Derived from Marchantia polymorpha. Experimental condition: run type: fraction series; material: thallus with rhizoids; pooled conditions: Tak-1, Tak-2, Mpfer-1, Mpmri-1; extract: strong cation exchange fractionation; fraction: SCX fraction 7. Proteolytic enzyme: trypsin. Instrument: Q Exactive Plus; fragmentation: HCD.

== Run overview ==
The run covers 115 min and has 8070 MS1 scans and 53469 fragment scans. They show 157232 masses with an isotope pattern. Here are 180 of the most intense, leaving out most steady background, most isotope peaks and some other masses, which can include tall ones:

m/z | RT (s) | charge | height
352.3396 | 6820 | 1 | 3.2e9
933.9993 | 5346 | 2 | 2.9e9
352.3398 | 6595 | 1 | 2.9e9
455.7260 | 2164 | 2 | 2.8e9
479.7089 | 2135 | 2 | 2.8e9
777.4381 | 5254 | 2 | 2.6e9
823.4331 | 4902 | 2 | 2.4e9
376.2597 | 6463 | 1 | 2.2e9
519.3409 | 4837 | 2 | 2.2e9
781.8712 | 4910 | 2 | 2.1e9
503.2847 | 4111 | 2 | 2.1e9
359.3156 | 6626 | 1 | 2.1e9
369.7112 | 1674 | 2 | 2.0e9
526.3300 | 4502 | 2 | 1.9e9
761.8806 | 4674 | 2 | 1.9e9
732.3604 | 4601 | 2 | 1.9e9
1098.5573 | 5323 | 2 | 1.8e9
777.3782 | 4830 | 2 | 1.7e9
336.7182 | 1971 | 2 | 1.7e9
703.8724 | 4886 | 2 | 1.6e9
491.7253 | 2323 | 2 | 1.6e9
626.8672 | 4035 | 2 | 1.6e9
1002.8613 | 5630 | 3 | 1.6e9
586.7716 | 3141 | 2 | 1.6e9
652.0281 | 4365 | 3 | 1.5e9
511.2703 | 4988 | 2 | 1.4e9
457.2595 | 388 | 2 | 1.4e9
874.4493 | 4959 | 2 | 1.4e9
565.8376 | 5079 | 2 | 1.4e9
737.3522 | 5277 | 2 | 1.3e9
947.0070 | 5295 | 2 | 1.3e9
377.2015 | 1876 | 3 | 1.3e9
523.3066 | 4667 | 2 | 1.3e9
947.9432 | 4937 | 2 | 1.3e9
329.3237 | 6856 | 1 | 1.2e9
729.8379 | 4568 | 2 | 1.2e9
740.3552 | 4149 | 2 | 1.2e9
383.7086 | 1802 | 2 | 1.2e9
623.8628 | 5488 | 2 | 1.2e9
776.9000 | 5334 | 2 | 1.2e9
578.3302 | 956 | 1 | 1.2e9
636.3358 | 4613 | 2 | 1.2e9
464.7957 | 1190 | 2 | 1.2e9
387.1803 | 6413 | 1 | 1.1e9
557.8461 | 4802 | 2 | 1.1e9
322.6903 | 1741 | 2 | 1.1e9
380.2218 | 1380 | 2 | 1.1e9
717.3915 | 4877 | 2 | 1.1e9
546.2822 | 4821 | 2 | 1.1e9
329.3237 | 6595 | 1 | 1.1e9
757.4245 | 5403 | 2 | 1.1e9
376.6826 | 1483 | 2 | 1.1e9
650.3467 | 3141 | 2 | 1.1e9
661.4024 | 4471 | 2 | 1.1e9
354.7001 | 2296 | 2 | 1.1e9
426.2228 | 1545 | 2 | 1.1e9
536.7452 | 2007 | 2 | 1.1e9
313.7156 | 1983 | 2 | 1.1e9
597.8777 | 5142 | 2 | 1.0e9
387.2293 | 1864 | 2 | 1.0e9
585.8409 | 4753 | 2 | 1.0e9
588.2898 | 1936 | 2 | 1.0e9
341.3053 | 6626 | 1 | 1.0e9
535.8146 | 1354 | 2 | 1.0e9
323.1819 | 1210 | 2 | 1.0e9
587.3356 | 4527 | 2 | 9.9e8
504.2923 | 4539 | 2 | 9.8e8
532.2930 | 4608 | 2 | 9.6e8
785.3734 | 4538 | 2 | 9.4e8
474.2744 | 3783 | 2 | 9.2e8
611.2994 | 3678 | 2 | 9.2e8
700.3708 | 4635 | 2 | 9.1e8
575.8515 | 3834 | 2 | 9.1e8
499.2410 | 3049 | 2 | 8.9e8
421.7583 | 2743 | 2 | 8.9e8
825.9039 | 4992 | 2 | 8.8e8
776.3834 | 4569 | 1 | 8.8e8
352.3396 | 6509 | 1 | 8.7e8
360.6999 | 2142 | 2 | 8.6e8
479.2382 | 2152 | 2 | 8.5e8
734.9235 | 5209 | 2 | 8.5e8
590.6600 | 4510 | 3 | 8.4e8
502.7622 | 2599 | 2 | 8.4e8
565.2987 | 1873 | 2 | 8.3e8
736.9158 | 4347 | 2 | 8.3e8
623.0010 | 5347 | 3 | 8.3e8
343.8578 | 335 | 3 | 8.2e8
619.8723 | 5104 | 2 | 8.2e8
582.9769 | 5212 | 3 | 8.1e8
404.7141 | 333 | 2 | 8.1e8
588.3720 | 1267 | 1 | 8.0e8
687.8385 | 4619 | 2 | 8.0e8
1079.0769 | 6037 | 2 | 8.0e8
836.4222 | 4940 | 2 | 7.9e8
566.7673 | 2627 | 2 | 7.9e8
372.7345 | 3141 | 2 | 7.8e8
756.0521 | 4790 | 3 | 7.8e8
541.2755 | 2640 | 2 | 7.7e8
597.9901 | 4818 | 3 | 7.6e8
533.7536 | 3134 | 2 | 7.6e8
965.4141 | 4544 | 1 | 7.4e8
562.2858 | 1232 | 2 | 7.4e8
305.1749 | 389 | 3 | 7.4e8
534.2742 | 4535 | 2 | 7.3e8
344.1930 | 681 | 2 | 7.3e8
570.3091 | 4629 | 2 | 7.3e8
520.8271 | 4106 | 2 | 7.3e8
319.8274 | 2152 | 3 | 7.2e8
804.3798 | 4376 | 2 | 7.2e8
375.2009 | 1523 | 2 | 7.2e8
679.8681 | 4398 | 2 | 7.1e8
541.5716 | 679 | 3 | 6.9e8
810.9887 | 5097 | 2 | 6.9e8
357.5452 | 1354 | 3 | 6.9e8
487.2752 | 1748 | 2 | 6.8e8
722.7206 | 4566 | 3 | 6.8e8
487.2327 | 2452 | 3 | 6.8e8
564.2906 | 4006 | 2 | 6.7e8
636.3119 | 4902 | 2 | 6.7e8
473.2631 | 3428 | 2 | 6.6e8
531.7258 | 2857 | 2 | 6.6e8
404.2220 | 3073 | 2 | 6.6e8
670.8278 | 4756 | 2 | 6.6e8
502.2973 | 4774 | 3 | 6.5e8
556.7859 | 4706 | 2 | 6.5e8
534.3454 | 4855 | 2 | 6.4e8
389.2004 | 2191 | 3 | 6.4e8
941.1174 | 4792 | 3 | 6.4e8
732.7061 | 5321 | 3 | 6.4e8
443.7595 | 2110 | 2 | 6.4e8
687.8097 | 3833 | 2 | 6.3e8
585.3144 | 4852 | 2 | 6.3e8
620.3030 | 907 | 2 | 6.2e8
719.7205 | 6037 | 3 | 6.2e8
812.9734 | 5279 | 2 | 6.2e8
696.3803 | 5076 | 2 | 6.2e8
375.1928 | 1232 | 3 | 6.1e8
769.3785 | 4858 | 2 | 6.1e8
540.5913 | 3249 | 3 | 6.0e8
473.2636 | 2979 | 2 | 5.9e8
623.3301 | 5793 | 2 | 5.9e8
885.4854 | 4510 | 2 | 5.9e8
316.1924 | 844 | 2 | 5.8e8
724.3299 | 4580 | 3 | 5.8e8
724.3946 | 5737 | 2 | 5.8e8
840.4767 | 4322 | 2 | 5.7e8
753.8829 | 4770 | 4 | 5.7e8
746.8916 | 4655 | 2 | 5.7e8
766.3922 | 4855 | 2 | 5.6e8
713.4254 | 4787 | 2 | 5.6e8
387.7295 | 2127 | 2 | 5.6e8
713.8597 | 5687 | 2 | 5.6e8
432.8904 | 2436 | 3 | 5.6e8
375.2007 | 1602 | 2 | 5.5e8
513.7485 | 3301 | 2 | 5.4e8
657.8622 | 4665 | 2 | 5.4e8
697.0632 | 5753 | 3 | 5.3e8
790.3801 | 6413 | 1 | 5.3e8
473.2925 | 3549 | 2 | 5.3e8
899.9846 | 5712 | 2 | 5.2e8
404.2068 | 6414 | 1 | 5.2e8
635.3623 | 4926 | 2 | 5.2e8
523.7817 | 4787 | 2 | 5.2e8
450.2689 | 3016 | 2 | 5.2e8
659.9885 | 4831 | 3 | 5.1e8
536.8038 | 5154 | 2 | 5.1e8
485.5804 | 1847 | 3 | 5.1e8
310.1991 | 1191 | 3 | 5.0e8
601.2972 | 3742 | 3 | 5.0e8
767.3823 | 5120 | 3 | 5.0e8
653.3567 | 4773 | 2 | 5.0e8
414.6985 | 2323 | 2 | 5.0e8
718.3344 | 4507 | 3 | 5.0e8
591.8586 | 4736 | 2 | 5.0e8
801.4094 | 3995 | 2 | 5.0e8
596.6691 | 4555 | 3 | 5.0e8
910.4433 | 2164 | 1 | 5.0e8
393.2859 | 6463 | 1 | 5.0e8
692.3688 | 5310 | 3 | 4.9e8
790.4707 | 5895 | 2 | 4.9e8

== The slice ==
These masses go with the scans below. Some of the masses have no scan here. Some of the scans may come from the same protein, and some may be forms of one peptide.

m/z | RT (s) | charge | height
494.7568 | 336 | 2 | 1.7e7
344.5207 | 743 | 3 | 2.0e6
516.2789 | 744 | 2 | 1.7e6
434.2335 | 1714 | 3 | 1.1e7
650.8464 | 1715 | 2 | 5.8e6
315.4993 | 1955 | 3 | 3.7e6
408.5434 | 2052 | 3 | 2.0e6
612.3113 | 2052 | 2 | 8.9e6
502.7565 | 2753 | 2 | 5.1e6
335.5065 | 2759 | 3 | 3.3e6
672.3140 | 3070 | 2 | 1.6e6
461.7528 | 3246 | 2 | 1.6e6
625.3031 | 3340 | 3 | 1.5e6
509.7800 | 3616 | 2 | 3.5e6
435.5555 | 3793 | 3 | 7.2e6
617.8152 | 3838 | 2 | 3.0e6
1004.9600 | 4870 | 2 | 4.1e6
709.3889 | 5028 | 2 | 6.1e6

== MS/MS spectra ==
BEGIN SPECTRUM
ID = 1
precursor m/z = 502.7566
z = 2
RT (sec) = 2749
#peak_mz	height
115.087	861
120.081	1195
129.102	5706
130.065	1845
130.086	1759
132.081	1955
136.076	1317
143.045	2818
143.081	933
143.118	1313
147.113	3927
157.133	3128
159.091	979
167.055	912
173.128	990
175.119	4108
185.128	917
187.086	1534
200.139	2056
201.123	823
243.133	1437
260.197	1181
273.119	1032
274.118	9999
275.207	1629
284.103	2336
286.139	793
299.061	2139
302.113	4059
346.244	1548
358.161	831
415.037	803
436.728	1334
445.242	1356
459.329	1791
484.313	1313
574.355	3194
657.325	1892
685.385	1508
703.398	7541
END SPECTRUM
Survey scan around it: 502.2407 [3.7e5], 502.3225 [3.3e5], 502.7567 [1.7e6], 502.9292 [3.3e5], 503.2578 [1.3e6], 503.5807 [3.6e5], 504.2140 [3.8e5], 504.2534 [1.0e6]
Potential peptides:
1. DWEDIAKK [high]
From: GOLD domain-containing protein (AXG93_1923s1340, A0A176VCE0)
Labelled peaks: 129.10 is y1-H2O; 130.09 is y1-NH3; 147.11 is y1; 157.13 is int IA-CO; 159.09 is immonium W; 185.13 is int IA; 200.14 is int AK; 274.12 is a2; 275.21 is y2; 284.10 is b2-H2O; 302.11 is b2; 346.24 is y3; 358.16 is int EDI; 436.73 is y7-NH3++; 445.24 is y7++; 459.33 is y4; 574.36 is y5; 685.39 is y6-H2O; 703.40 is y6

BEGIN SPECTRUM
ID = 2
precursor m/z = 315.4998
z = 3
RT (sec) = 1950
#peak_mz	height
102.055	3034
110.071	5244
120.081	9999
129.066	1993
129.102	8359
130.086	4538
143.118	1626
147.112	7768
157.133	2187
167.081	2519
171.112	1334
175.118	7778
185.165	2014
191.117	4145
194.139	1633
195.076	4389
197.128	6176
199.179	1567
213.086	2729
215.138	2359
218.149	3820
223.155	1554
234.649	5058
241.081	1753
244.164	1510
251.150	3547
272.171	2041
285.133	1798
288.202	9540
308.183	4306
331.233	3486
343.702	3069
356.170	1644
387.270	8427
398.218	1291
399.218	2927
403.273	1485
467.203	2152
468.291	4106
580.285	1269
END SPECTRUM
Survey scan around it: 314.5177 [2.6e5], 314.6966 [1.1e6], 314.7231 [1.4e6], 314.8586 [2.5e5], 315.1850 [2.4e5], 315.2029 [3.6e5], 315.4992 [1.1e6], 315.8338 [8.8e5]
Potential peptides:
1. EEAFHLAK [high]
From: PH domain-containing protein (Mp_3g16960, A0AAF6B1M9)
Labelled peaks: 102.06 is a1; 110.07 is immonium H; 120.08 is immonium F; 129.10 is y1-H2O; 130.09 is y1-NH3; 147.11 is y1; 218.15 is y2; 223.16 is int HL-CO; 234.65 is y4++; 241.08 is b2-H2O; 251.15 is int HL; 285.13 is int FH; 308.18 is y5++; 331.23 is y3; 343.70 is y6++; 356.17 is int AFH; 398.22 is int FHL; 399.22 is y7-H2O++; 468.29 is y4

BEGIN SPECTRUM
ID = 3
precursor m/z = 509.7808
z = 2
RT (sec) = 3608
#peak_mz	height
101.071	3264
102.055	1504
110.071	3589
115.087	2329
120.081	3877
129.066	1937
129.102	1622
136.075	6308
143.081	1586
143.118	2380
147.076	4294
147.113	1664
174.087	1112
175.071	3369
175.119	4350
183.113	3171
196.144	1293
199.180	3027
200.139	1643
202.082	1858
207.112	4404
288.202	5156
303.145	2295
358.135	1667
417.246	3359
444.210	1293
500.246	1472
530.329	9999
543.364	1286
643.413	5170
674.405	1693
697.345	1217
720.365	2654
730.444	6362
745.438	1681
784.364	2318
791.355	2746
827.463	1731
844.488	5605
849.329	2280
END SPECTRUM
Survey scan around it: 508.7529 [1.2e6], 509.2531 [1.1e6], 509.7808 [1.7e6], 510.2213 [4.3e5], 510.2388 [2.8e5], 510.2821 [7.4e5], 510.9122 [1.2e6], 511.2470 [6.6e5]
Potential peptides:
1. SSNSLLELR [high]
From: Uncharacterized protein (AXG93_777s1030, A0A176VRW4)
Labelled peaks: 102.06 is immonium E; 147.08 is a2; 174.09 is int SN-CO; 175.07 is b2; 175.12 is y1; 202.08 is int SN; 288.20 is y2; 358.14 is b4-H2O; 417.25 is y3; 530.33 is y4; 643.41 is y5; 730.44 is y6; 827.46 is y7-NH3; 844.49 is y7

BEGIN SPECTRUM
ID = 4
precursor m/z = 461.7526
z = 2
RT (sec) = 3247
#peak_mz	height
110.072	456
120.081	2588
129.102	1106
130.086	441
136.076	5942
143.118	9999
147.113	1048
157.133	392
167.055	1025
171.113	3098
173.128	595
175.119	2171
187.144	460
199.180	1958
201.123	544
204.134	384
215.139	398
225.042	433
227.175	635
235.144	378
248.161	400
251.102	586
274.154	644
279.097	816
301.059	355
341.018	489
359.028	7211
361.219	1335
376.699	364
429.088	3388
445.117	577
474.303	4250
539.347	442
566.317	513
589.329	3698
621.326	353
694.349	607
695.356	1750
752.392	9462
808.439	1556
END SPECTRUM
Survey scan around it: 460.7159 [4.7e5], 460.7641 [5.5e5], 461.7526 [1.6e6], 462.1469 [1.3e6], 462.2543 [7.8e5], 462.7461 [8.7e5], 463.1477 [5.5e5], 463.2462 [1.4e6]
Potential peptides:
1. AVYDLSVR [high]
From: Anaphase-promoting complex subunit 4 WD40 domain-containing protein (AXG93_2884s1220, A0A176WL34)
Labelled peaks: 136.08 is immonium Y; 143.12 is a2; 171.11 is b2; 173.13 is int LS-CO; 175.12 is y1; 201.12 is int LS; 251.10 is int YD-CO; 279.10 is int YD; 361.22 is y3; 376.70 is y6++; 474.30 is y4; 589.33 is y5; 752.39 is y6

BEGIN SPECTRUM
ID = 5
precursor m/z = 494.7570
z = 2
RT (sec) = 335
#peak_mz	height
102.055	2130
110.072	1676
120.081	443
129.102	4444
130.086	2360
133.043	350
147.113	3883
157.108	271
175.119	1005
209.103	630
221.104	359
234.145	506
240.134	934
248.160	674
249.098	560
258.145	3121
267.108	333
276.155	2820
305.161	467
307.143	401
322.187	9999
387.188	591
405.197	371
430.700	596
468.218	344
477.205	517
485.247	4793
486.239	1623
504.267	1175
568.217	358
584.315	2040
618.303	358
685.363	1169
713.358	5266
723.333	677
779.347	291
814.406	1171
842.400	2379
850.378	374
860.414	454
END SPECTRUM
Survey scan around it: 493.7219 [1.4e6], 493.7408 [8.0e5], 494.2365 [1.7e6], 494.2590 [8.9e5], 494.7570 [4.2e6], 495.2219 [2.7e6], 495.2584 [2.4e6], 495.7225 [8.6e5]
Potential peptides:
1. RAAADVEEK [high]
From: PH domain-containing protein (Mp_3g16960, A0AAF6B1M9)
Labelled peaks: 102.06 is immonium E; 129.10 is y1-H2O; 130.09 is y1-NH3; 147.11 is y1; 258.15 is y2-H2O; 276.16 is y2; 387.19 is y3-H2O; 405.20 is y3; 468.22 is b5-NH3; 485.25 is b5; 486.24 is p-NH3++; 504.27 is y4; 584.32 is b6; 685.36 is a7; 713.36 is b7; 814.41 is a8; 842.40 is b8

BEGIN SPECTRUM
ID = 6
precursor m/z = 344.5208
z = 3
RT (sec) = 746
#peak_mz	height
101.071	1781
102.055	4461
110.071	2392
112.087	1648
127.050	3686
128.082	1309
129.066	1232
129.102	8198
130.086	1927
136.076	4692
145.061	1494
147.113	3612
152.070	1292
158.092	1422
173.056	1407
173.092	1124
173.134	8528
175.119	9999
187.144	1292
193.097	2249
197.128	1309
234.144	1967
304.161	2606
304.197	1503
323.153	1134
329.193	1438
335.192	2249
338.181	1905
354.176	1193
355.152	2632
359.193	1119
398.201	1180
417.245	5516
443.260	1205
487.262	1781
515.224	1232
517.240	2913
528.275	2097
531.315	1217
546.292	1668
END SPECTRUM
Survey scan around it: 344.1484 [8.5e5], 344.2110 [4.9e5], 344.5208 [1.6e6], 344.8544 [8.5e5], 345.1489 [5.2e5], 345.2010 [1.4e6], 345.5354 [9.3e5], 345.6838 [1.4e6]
Potential peptides:
1. KSAQAELER [high]
From: PH domain-containing protein (Mp_3g16960, A0AAF6B1M9)
Labelled peaks: 101.07 is immonium Q; 102.06 is immonium E; 112.09 is immonium R-NH3; 158.09 is y1-NH3; 175.12 is y1; 304.16 is y2; 398.20 is b4-NH3; 417.25 is y3; 528.28 is y4-H2O; 546.29 is y4

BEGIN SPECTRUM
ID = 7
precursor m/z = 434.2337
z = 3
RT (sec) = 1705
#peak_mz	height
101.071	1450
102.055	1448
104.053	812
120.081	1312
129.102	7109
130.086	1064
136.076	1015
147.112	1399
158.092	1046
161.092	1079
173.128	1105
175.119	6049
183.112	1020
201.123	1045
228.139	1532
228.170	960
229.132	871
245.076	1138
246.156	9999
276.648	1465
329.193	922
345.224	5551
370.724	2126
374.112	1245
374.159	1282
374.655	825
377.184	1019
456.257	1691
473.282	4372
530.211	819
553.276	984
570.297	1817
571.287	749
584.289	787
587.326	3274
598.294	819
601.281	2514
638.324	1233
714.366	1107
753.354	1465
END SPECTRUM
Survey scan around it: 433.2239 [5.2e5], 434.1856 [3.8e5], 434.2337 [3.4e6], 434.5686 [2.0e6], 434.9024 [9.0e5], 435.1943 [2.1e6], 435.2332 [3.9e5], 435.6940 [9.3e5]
Potential peptides:
1. VKDEELNQVAR [high]
From: PH domain-containing protein (Mp_3g16960, A0AAF6B1M9)
Labelled peaks: 101.07 is immonium Q; 102.06 is immonium E; 158.09 is y1-NH3; 175.12 is y1; 228.17 is b2; 229.13 is y2-NH3; 245.08 is int DE; 246.16 is y2; 345.22 is y3; 456.26 is y4-NH3; 473.28 is y4; 570.30 is y5-NH3; 587.33 is y5; 601.28 is b5; 714.37 is b6

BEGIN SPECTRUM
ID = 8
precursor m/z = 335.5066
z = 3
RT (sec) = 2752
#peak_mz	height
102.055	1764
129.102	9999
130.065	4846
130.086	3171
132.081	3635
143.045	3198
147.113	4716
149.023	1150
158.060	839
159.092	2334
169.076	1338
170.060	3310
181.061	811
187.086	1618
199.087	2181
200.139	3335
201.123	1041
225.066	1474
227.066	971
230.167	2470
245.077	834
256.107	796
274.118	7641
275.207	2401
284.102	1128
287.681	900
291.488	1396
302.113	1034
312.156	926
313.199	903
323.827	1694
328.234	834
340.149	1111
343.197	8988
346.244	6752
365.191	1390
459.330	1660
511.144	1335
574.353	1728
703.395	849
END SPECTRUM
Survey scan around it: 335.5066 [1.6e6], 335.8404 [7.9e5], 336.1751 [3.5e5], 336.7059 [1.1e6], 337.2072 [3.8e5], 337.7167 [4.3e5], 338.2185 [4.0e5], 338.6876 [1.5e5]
Same neutral mass as scan 1, at another charge and at about the same time. The peaks in common include that scan's b2, y1, y2, y3, y4, y5 and y6.
Potential peptides:
1. DWEDIAKK [high]
From: GOLD domain-containing protein (AXG93_1923s1340, A0A176VCE0)
Labelled peaks: 102.06 is immonium E; 129.10 is y1-H2O; 130.09 is y1-NH3; 147.11 is y1; 159.09 is immonium W; 200.14 is int AK; 227.07 is int ED-H2O; 230.17 is y4++; 245.08 is int ED; 274.12 is a2; 275.21 is y2; 284.10 is b2-H2O; 287.68 is y5++; 302.11 is b2; 328.23 is y3-H2O; 343.20 is y6-H2O++; 346.24 is y3; 459.33 is y4; 574.35 is y5; 703.40 is y6

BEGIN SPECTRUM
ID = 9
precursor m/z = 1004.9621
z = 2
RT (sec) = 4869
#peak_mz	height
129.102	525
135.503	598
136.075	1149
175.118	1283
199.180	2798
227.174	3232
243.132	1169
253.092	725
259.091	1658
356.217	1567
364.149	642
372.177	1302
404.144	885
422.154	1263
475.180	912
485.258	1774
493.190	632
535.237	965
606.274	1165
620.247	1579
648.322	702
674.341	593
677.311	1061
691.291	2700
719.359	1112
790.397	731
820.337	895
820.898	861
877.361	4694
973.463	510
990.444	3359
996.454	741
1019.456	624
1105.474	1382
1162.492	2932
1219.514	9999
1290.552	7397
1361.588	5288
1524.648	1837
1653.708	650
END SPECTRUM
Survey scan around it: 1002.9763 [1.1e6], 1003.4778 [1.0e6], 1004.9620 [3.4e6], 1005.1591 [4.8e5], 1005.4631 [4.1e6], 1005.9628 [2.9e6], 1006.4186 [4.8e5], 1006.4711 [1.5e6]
Potential peptides: none found

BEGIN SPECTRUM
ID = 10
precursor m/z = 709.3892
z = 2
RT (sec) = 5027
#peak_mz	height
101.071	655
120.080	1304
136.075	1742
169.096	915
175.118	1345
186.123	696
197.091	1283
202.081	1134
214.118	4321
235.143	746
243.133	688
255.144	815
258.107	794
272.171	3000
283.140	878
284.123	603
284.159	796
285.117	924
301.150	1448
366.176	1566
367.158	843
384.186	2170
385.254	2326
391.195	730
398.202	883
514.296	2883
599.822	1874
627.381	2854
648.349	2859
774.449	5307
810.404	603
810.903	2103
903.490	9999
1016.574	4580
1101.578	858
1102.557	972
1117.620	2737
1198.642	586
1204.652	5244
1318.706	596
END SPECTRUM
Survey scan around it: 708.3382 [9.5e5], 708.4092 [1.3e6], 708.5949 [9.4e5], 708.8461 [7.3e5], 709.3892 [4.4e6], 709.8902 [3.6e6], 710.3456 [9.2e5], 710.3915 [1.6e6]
Potential peptides:
1. VNSTIEFIELPR [high]
From: Uncharacterized protein (AXG93_777s1030, A0A176VRW4)
Labelled peaks: 120.08 is immonium F; 175.12 is y1; 186.12 is a2; 197.09 is b2-NH3; 202.08 is int NS; 214.12 is b2; 243.13 is int IE; 255.14 is y2-NH3; 272.17 is y2; 283.14 is b3-H2O; 284.12 is b3-NH3; 301.15 is b3; 384.19 is b4-H2O; 385.25 is y3; 514.30 is y4; 627.38 is y5; 774.45 is y6; 903.49 is y7; 1016.57 is y8; 1117.62 is y9; 1204.65 is y10; 1318.71 is y11

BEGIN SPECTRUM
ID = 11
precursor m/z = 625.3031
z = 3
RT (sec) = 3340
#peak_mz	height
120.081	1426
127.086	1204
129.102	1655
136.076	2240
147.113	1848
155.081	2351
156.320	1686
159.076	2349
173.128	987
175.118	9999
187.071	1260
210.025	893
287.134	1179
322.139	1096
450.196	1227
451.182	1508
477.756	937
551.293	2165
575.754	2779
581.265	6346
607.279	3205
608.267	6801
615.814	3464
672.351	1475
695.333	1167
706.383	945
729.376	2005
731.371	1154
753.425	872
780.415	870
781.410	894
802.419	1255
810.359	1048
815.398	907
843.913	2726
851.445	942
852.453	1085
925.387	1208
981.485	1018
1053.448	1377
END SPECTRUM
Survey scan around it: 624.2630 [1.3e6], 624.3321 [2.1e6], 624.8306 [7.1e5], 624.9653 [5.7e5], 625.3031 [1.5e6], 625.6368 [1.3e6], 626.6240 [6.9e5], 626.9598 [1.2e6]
Potential peptides:
1. TLHGLTTPGADDGDQTFK [fairly high]
From: Plasma membrane ATPase (Mp_3g12440, A0AAF6B030)
Labelled peaks: 120.08 is immonium F; 129.10 is y1-H2O; 147.11 is y1; 575.75 is y11++; 695.33 is y6; 706.38 is b7-H2O; 810.36 is y7; 925.39 is y8; 1053.45 is y10

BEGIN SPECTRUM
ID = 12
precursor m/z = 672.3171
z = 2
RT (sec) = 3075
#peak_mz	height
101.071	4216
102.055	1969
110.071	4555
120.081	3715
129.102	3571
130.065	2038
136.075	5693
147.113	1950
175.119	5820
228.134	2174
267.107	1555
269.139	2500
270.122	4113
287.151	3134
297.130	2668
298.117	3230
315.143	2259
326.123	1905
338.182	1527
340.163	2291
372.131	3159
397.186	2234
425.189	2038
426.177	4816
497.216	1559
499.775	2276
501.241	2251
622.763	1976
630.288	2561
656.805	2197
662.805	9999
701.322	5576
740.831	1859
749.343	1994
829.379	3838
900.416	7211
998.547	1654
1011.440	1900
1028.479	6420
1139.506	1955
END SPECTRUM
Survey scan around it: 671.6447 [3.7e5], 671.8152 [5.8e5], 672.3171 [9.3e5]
Potential peptides:
1. QWQAQAEYYR picked at isotope +1 [high]
From: PH domain-containing protein (Mp_3g16960, A0AAF6B1M9)
Labelled peaks: 101.07 is a1; 102.06 is immonium E; 136.08 is immonium Y; 175.12 is y1; 287.15 is a2; 297.13 is b2-H2O; 298.12 is b2-NH3; 315.14 is b2; 338.18 is y2; 425.19 is b3-H2O; 426.18 is b3-NH3; 497.22 is b4-NH3; 501.24 is y3; 630.29 is y4; 662.81 is p-H2O++; 701.32 is y5; 829.38 is y6; 900.42 is y7; 1011.44 is y8-NH3; 1028.48 is y8

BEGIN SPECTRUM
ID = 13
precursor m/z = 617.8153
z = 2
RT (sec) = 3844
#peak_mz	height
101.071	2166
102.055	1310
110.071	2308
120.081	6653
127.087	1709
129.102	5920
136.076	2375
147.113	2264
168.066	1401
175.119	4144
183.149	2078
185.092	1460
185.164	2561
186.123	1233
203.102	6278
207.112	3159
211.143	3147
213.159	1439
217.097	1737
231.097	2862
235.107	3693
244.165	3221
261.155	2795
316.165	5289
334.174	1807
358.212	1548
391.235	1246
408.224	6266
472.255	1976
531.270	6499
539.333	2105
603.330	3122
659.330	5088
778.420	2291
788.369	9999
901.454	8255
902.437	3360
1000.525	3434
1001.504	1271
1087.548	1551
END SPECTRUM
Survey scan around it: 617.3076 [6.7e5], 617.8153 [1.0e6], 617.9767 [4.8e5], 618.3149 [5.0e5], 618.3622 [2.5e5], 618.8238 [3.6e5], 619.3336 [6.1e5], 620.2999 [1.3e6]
Potential peptides:
1. FSVIEQPQMR [high]
From: Anaphase-promoting complex subunit 4 WD40 domain-containing protein (AXG93_2884s1220, A0A176WL34)
Labelled peaks: 101.07 is immonium Q; 102.06 is immonium E; 120.08 is immonium F; 175.12 is y1; 185.16 is int VI-CO; 207.11 is a2; 213.16 is int VI; 217.10 is b2-H2O; 235.11 is b2; 316.17 is b3-H2O; 334.17 is b3; 531.27 is y4; 659.33 is y5; 788.37 is y6; 901.45 is y7; 1000.53 is y8; 1087.55 is y9

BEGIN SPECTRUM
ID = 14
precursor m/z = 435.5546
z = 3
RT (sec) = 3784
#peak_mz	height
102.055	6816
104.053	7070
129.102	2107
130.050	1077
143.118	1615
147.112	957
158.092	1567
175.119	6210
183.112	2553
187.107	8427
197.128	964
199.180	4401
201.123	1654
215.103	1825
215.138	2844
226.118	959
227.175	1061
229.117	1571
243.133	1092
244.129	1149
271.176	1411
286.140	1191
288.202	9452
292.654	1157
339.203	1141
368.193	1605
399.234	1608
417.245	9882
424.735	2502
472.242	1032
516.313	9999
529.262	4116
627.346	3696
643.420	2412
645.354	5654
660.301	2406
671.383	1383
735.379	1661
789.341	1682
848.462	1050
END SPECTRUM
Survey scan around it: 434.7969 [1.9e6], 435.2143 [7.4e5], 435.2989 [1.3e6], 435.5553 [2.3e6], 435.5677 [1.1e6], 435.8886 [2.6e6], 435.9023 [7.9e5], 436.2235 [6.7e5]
Potential peptides:
1. DKLDGMEVELR [high]
From: GOLD domain-containing protein (AXG93_1923s1340, A0A176VCE0)
Labelled peaks: 102.06 is immonium E; 104.05 is immonium M; 158.09 is y1-NH3; 175.12 is y1; 201.12 is int LD-CO; 215.14 is int EL-CO; 226.12 is b2-H2O; 229.12 is int LD; 243.13 is int EL; 244.13 is b2; 271.18 is y2-NH3; 286.14 is int LDG; 288.20 is y2; 339.20 is b3-H2O; 399.23 is y3-H2O; 417.25 is y3; 472.24 is b4; 516.31 is y4; 529.26 is b5; 627.35 is y5-H2O; 645.35 is y5; 660.30 is b6; 789.34 is b7

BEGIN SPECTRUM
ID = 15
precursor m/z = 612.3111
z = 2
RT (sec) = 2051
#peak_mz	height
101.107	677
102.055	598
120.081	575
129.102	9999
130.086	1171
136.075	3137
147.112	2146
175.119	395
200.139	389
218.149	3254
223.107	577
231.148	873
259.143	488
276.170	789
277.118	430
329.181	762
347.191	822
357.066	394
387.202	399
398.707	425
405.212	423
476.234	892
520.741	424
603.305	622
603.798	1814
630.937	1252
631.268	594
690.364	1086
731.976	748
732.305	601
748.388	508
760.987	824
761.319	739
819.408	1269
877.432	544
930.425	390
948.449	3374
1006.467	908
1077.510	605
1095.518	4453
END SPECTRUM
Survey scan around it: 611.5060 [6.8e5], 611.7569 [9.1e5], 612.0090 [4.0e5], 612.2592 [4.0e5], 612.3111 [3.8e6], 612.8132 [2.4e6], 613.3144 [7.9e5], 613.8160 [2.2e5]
Potential peptides:
1. KFEETIEEAK [high]
From: SHSP domain-containing protein (AXG93_2402s1130, A0A176VTA9)
Labelled peaks: 101.11 is a1; 102.06 is immonium E; 120.08 is immonium F; 129.10 is y1-H2O; 130.09 is y1-NH3; 147.11 is y1; 200.14 is y2-H2O; 218.15 is y2; 259.14 is b2-NH3; 276.17 is b2; 277.12 is int FE; 329.18 is y3-H2O; 347.19 is y3; 387.20 is b3-H2O; 405.21 is b3; 476.23 is y4; 603.31 is p-H2O++; 603.80 is p-NH3++; 690.36 is y6; 748.39 is b6; 819.41 is y7; 877.43 is b7; 948.45 is y8; 1006.47 is b8; 1077.51 is b9; 1095.52 is y9

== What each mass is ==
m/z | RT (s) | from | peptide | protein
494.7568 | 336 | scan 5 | RAAADVEEK | PH domain-containing protein (A0AAF6B1M9)
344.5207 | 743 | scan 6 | KSAQAELER | PH domain-containing protein (A0AAF6B1M9)
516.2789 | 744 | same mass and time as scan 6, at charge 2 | KSAQAELER | PH domain-containing protein (A0AAF6B1M9)
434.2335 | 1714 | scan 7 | VKDEELNQVAR | PH domain-containing protein (A0AAF6B1M9)
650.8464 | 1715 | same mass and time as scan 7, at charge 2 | VKDEELNQVAR | PH domain-containing protein (A0AAF6B1M9)
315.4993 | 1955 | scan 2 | EEAFHLAK | PH domain-containing protein (A0AAF6B1M9)
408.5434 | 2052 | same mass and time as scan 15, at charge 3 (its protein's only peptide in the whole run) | KFEETIEEAK | SHSP domain-containing protein (A0A176VTA9) (rests on one peptide)
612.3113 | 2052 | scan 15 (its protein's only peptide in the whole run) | KFEETIEEAK | SHSP domain-containing protein (A0A176VTA9) (rests on one peptide)
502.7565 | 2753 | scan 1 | DWEDIAKK | GOLD domain-containing protein (A0A176VCE0)
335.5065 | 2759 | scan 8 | DWEDIAKK | GOLD domain-containing protein (A0A176VCE0)
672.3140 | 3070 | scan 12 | QWQAQAEYYR picked at isotope +1 | PH domain-containing protein (A0AAF6B1M9)
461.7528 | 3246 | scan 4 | AVYDLSVR | Anaphase-promoting complex subunit 4 WD40 domain-containing protein (A0A176WL34)
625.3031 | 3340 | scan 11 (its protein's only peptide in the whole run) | TLHGLTTPGADDGDQTFK | Plasma membrane ATPase (A0AAF6B030) (rests on one peptide)
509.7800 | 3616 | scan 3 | SSNSLLELR | Uncharacterized protein (A0A176VRW4)
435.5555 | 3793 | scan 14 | DKLDGMEVELR | GOLD domain-containing protein (A0A176VCE0)
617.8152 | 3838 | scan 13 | FSVIEQPQMR | Anaphase-promoting complex subunit 4 WD40 domain-containing protein (A0A176WL34)
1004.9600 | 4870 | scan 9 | not assigned | -
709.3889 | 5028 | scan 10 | VNSTIEFIELPR | Uncharacterized protein (A0A176VRW4)

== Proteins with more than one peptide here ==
- Scans 1, 8 and 14: 2 peptides of GOLD domain-containing protein (AXG93_1923s1340, A0A176VCE0). These scans cover residues 139-157 of its 223 residues.
- Scans 2, 5, 6, 7 and 12: 5 peptides of PH domain-containing protein (Mp_3g16960, A0AAF6B1M9). These scans cover residues 215-225, 263-271, 338-346 and 362-379 of its 571 residues.
- Scans 3 and 10: 2 peptides of Uncharacterized protein (AXG93_777s1030, A0A176VRW4). These scans cover residues 313-321 and 369-380 of its 1139 residues.
- Scans 4 and 13: 2 peptides of Anaphase-promoting complex subunit 4 WD40 domain-containing protein (AXG93_2884s1220, A0A176WL34). These scans cover residues 55-62 and 306-315 of its 456 residues.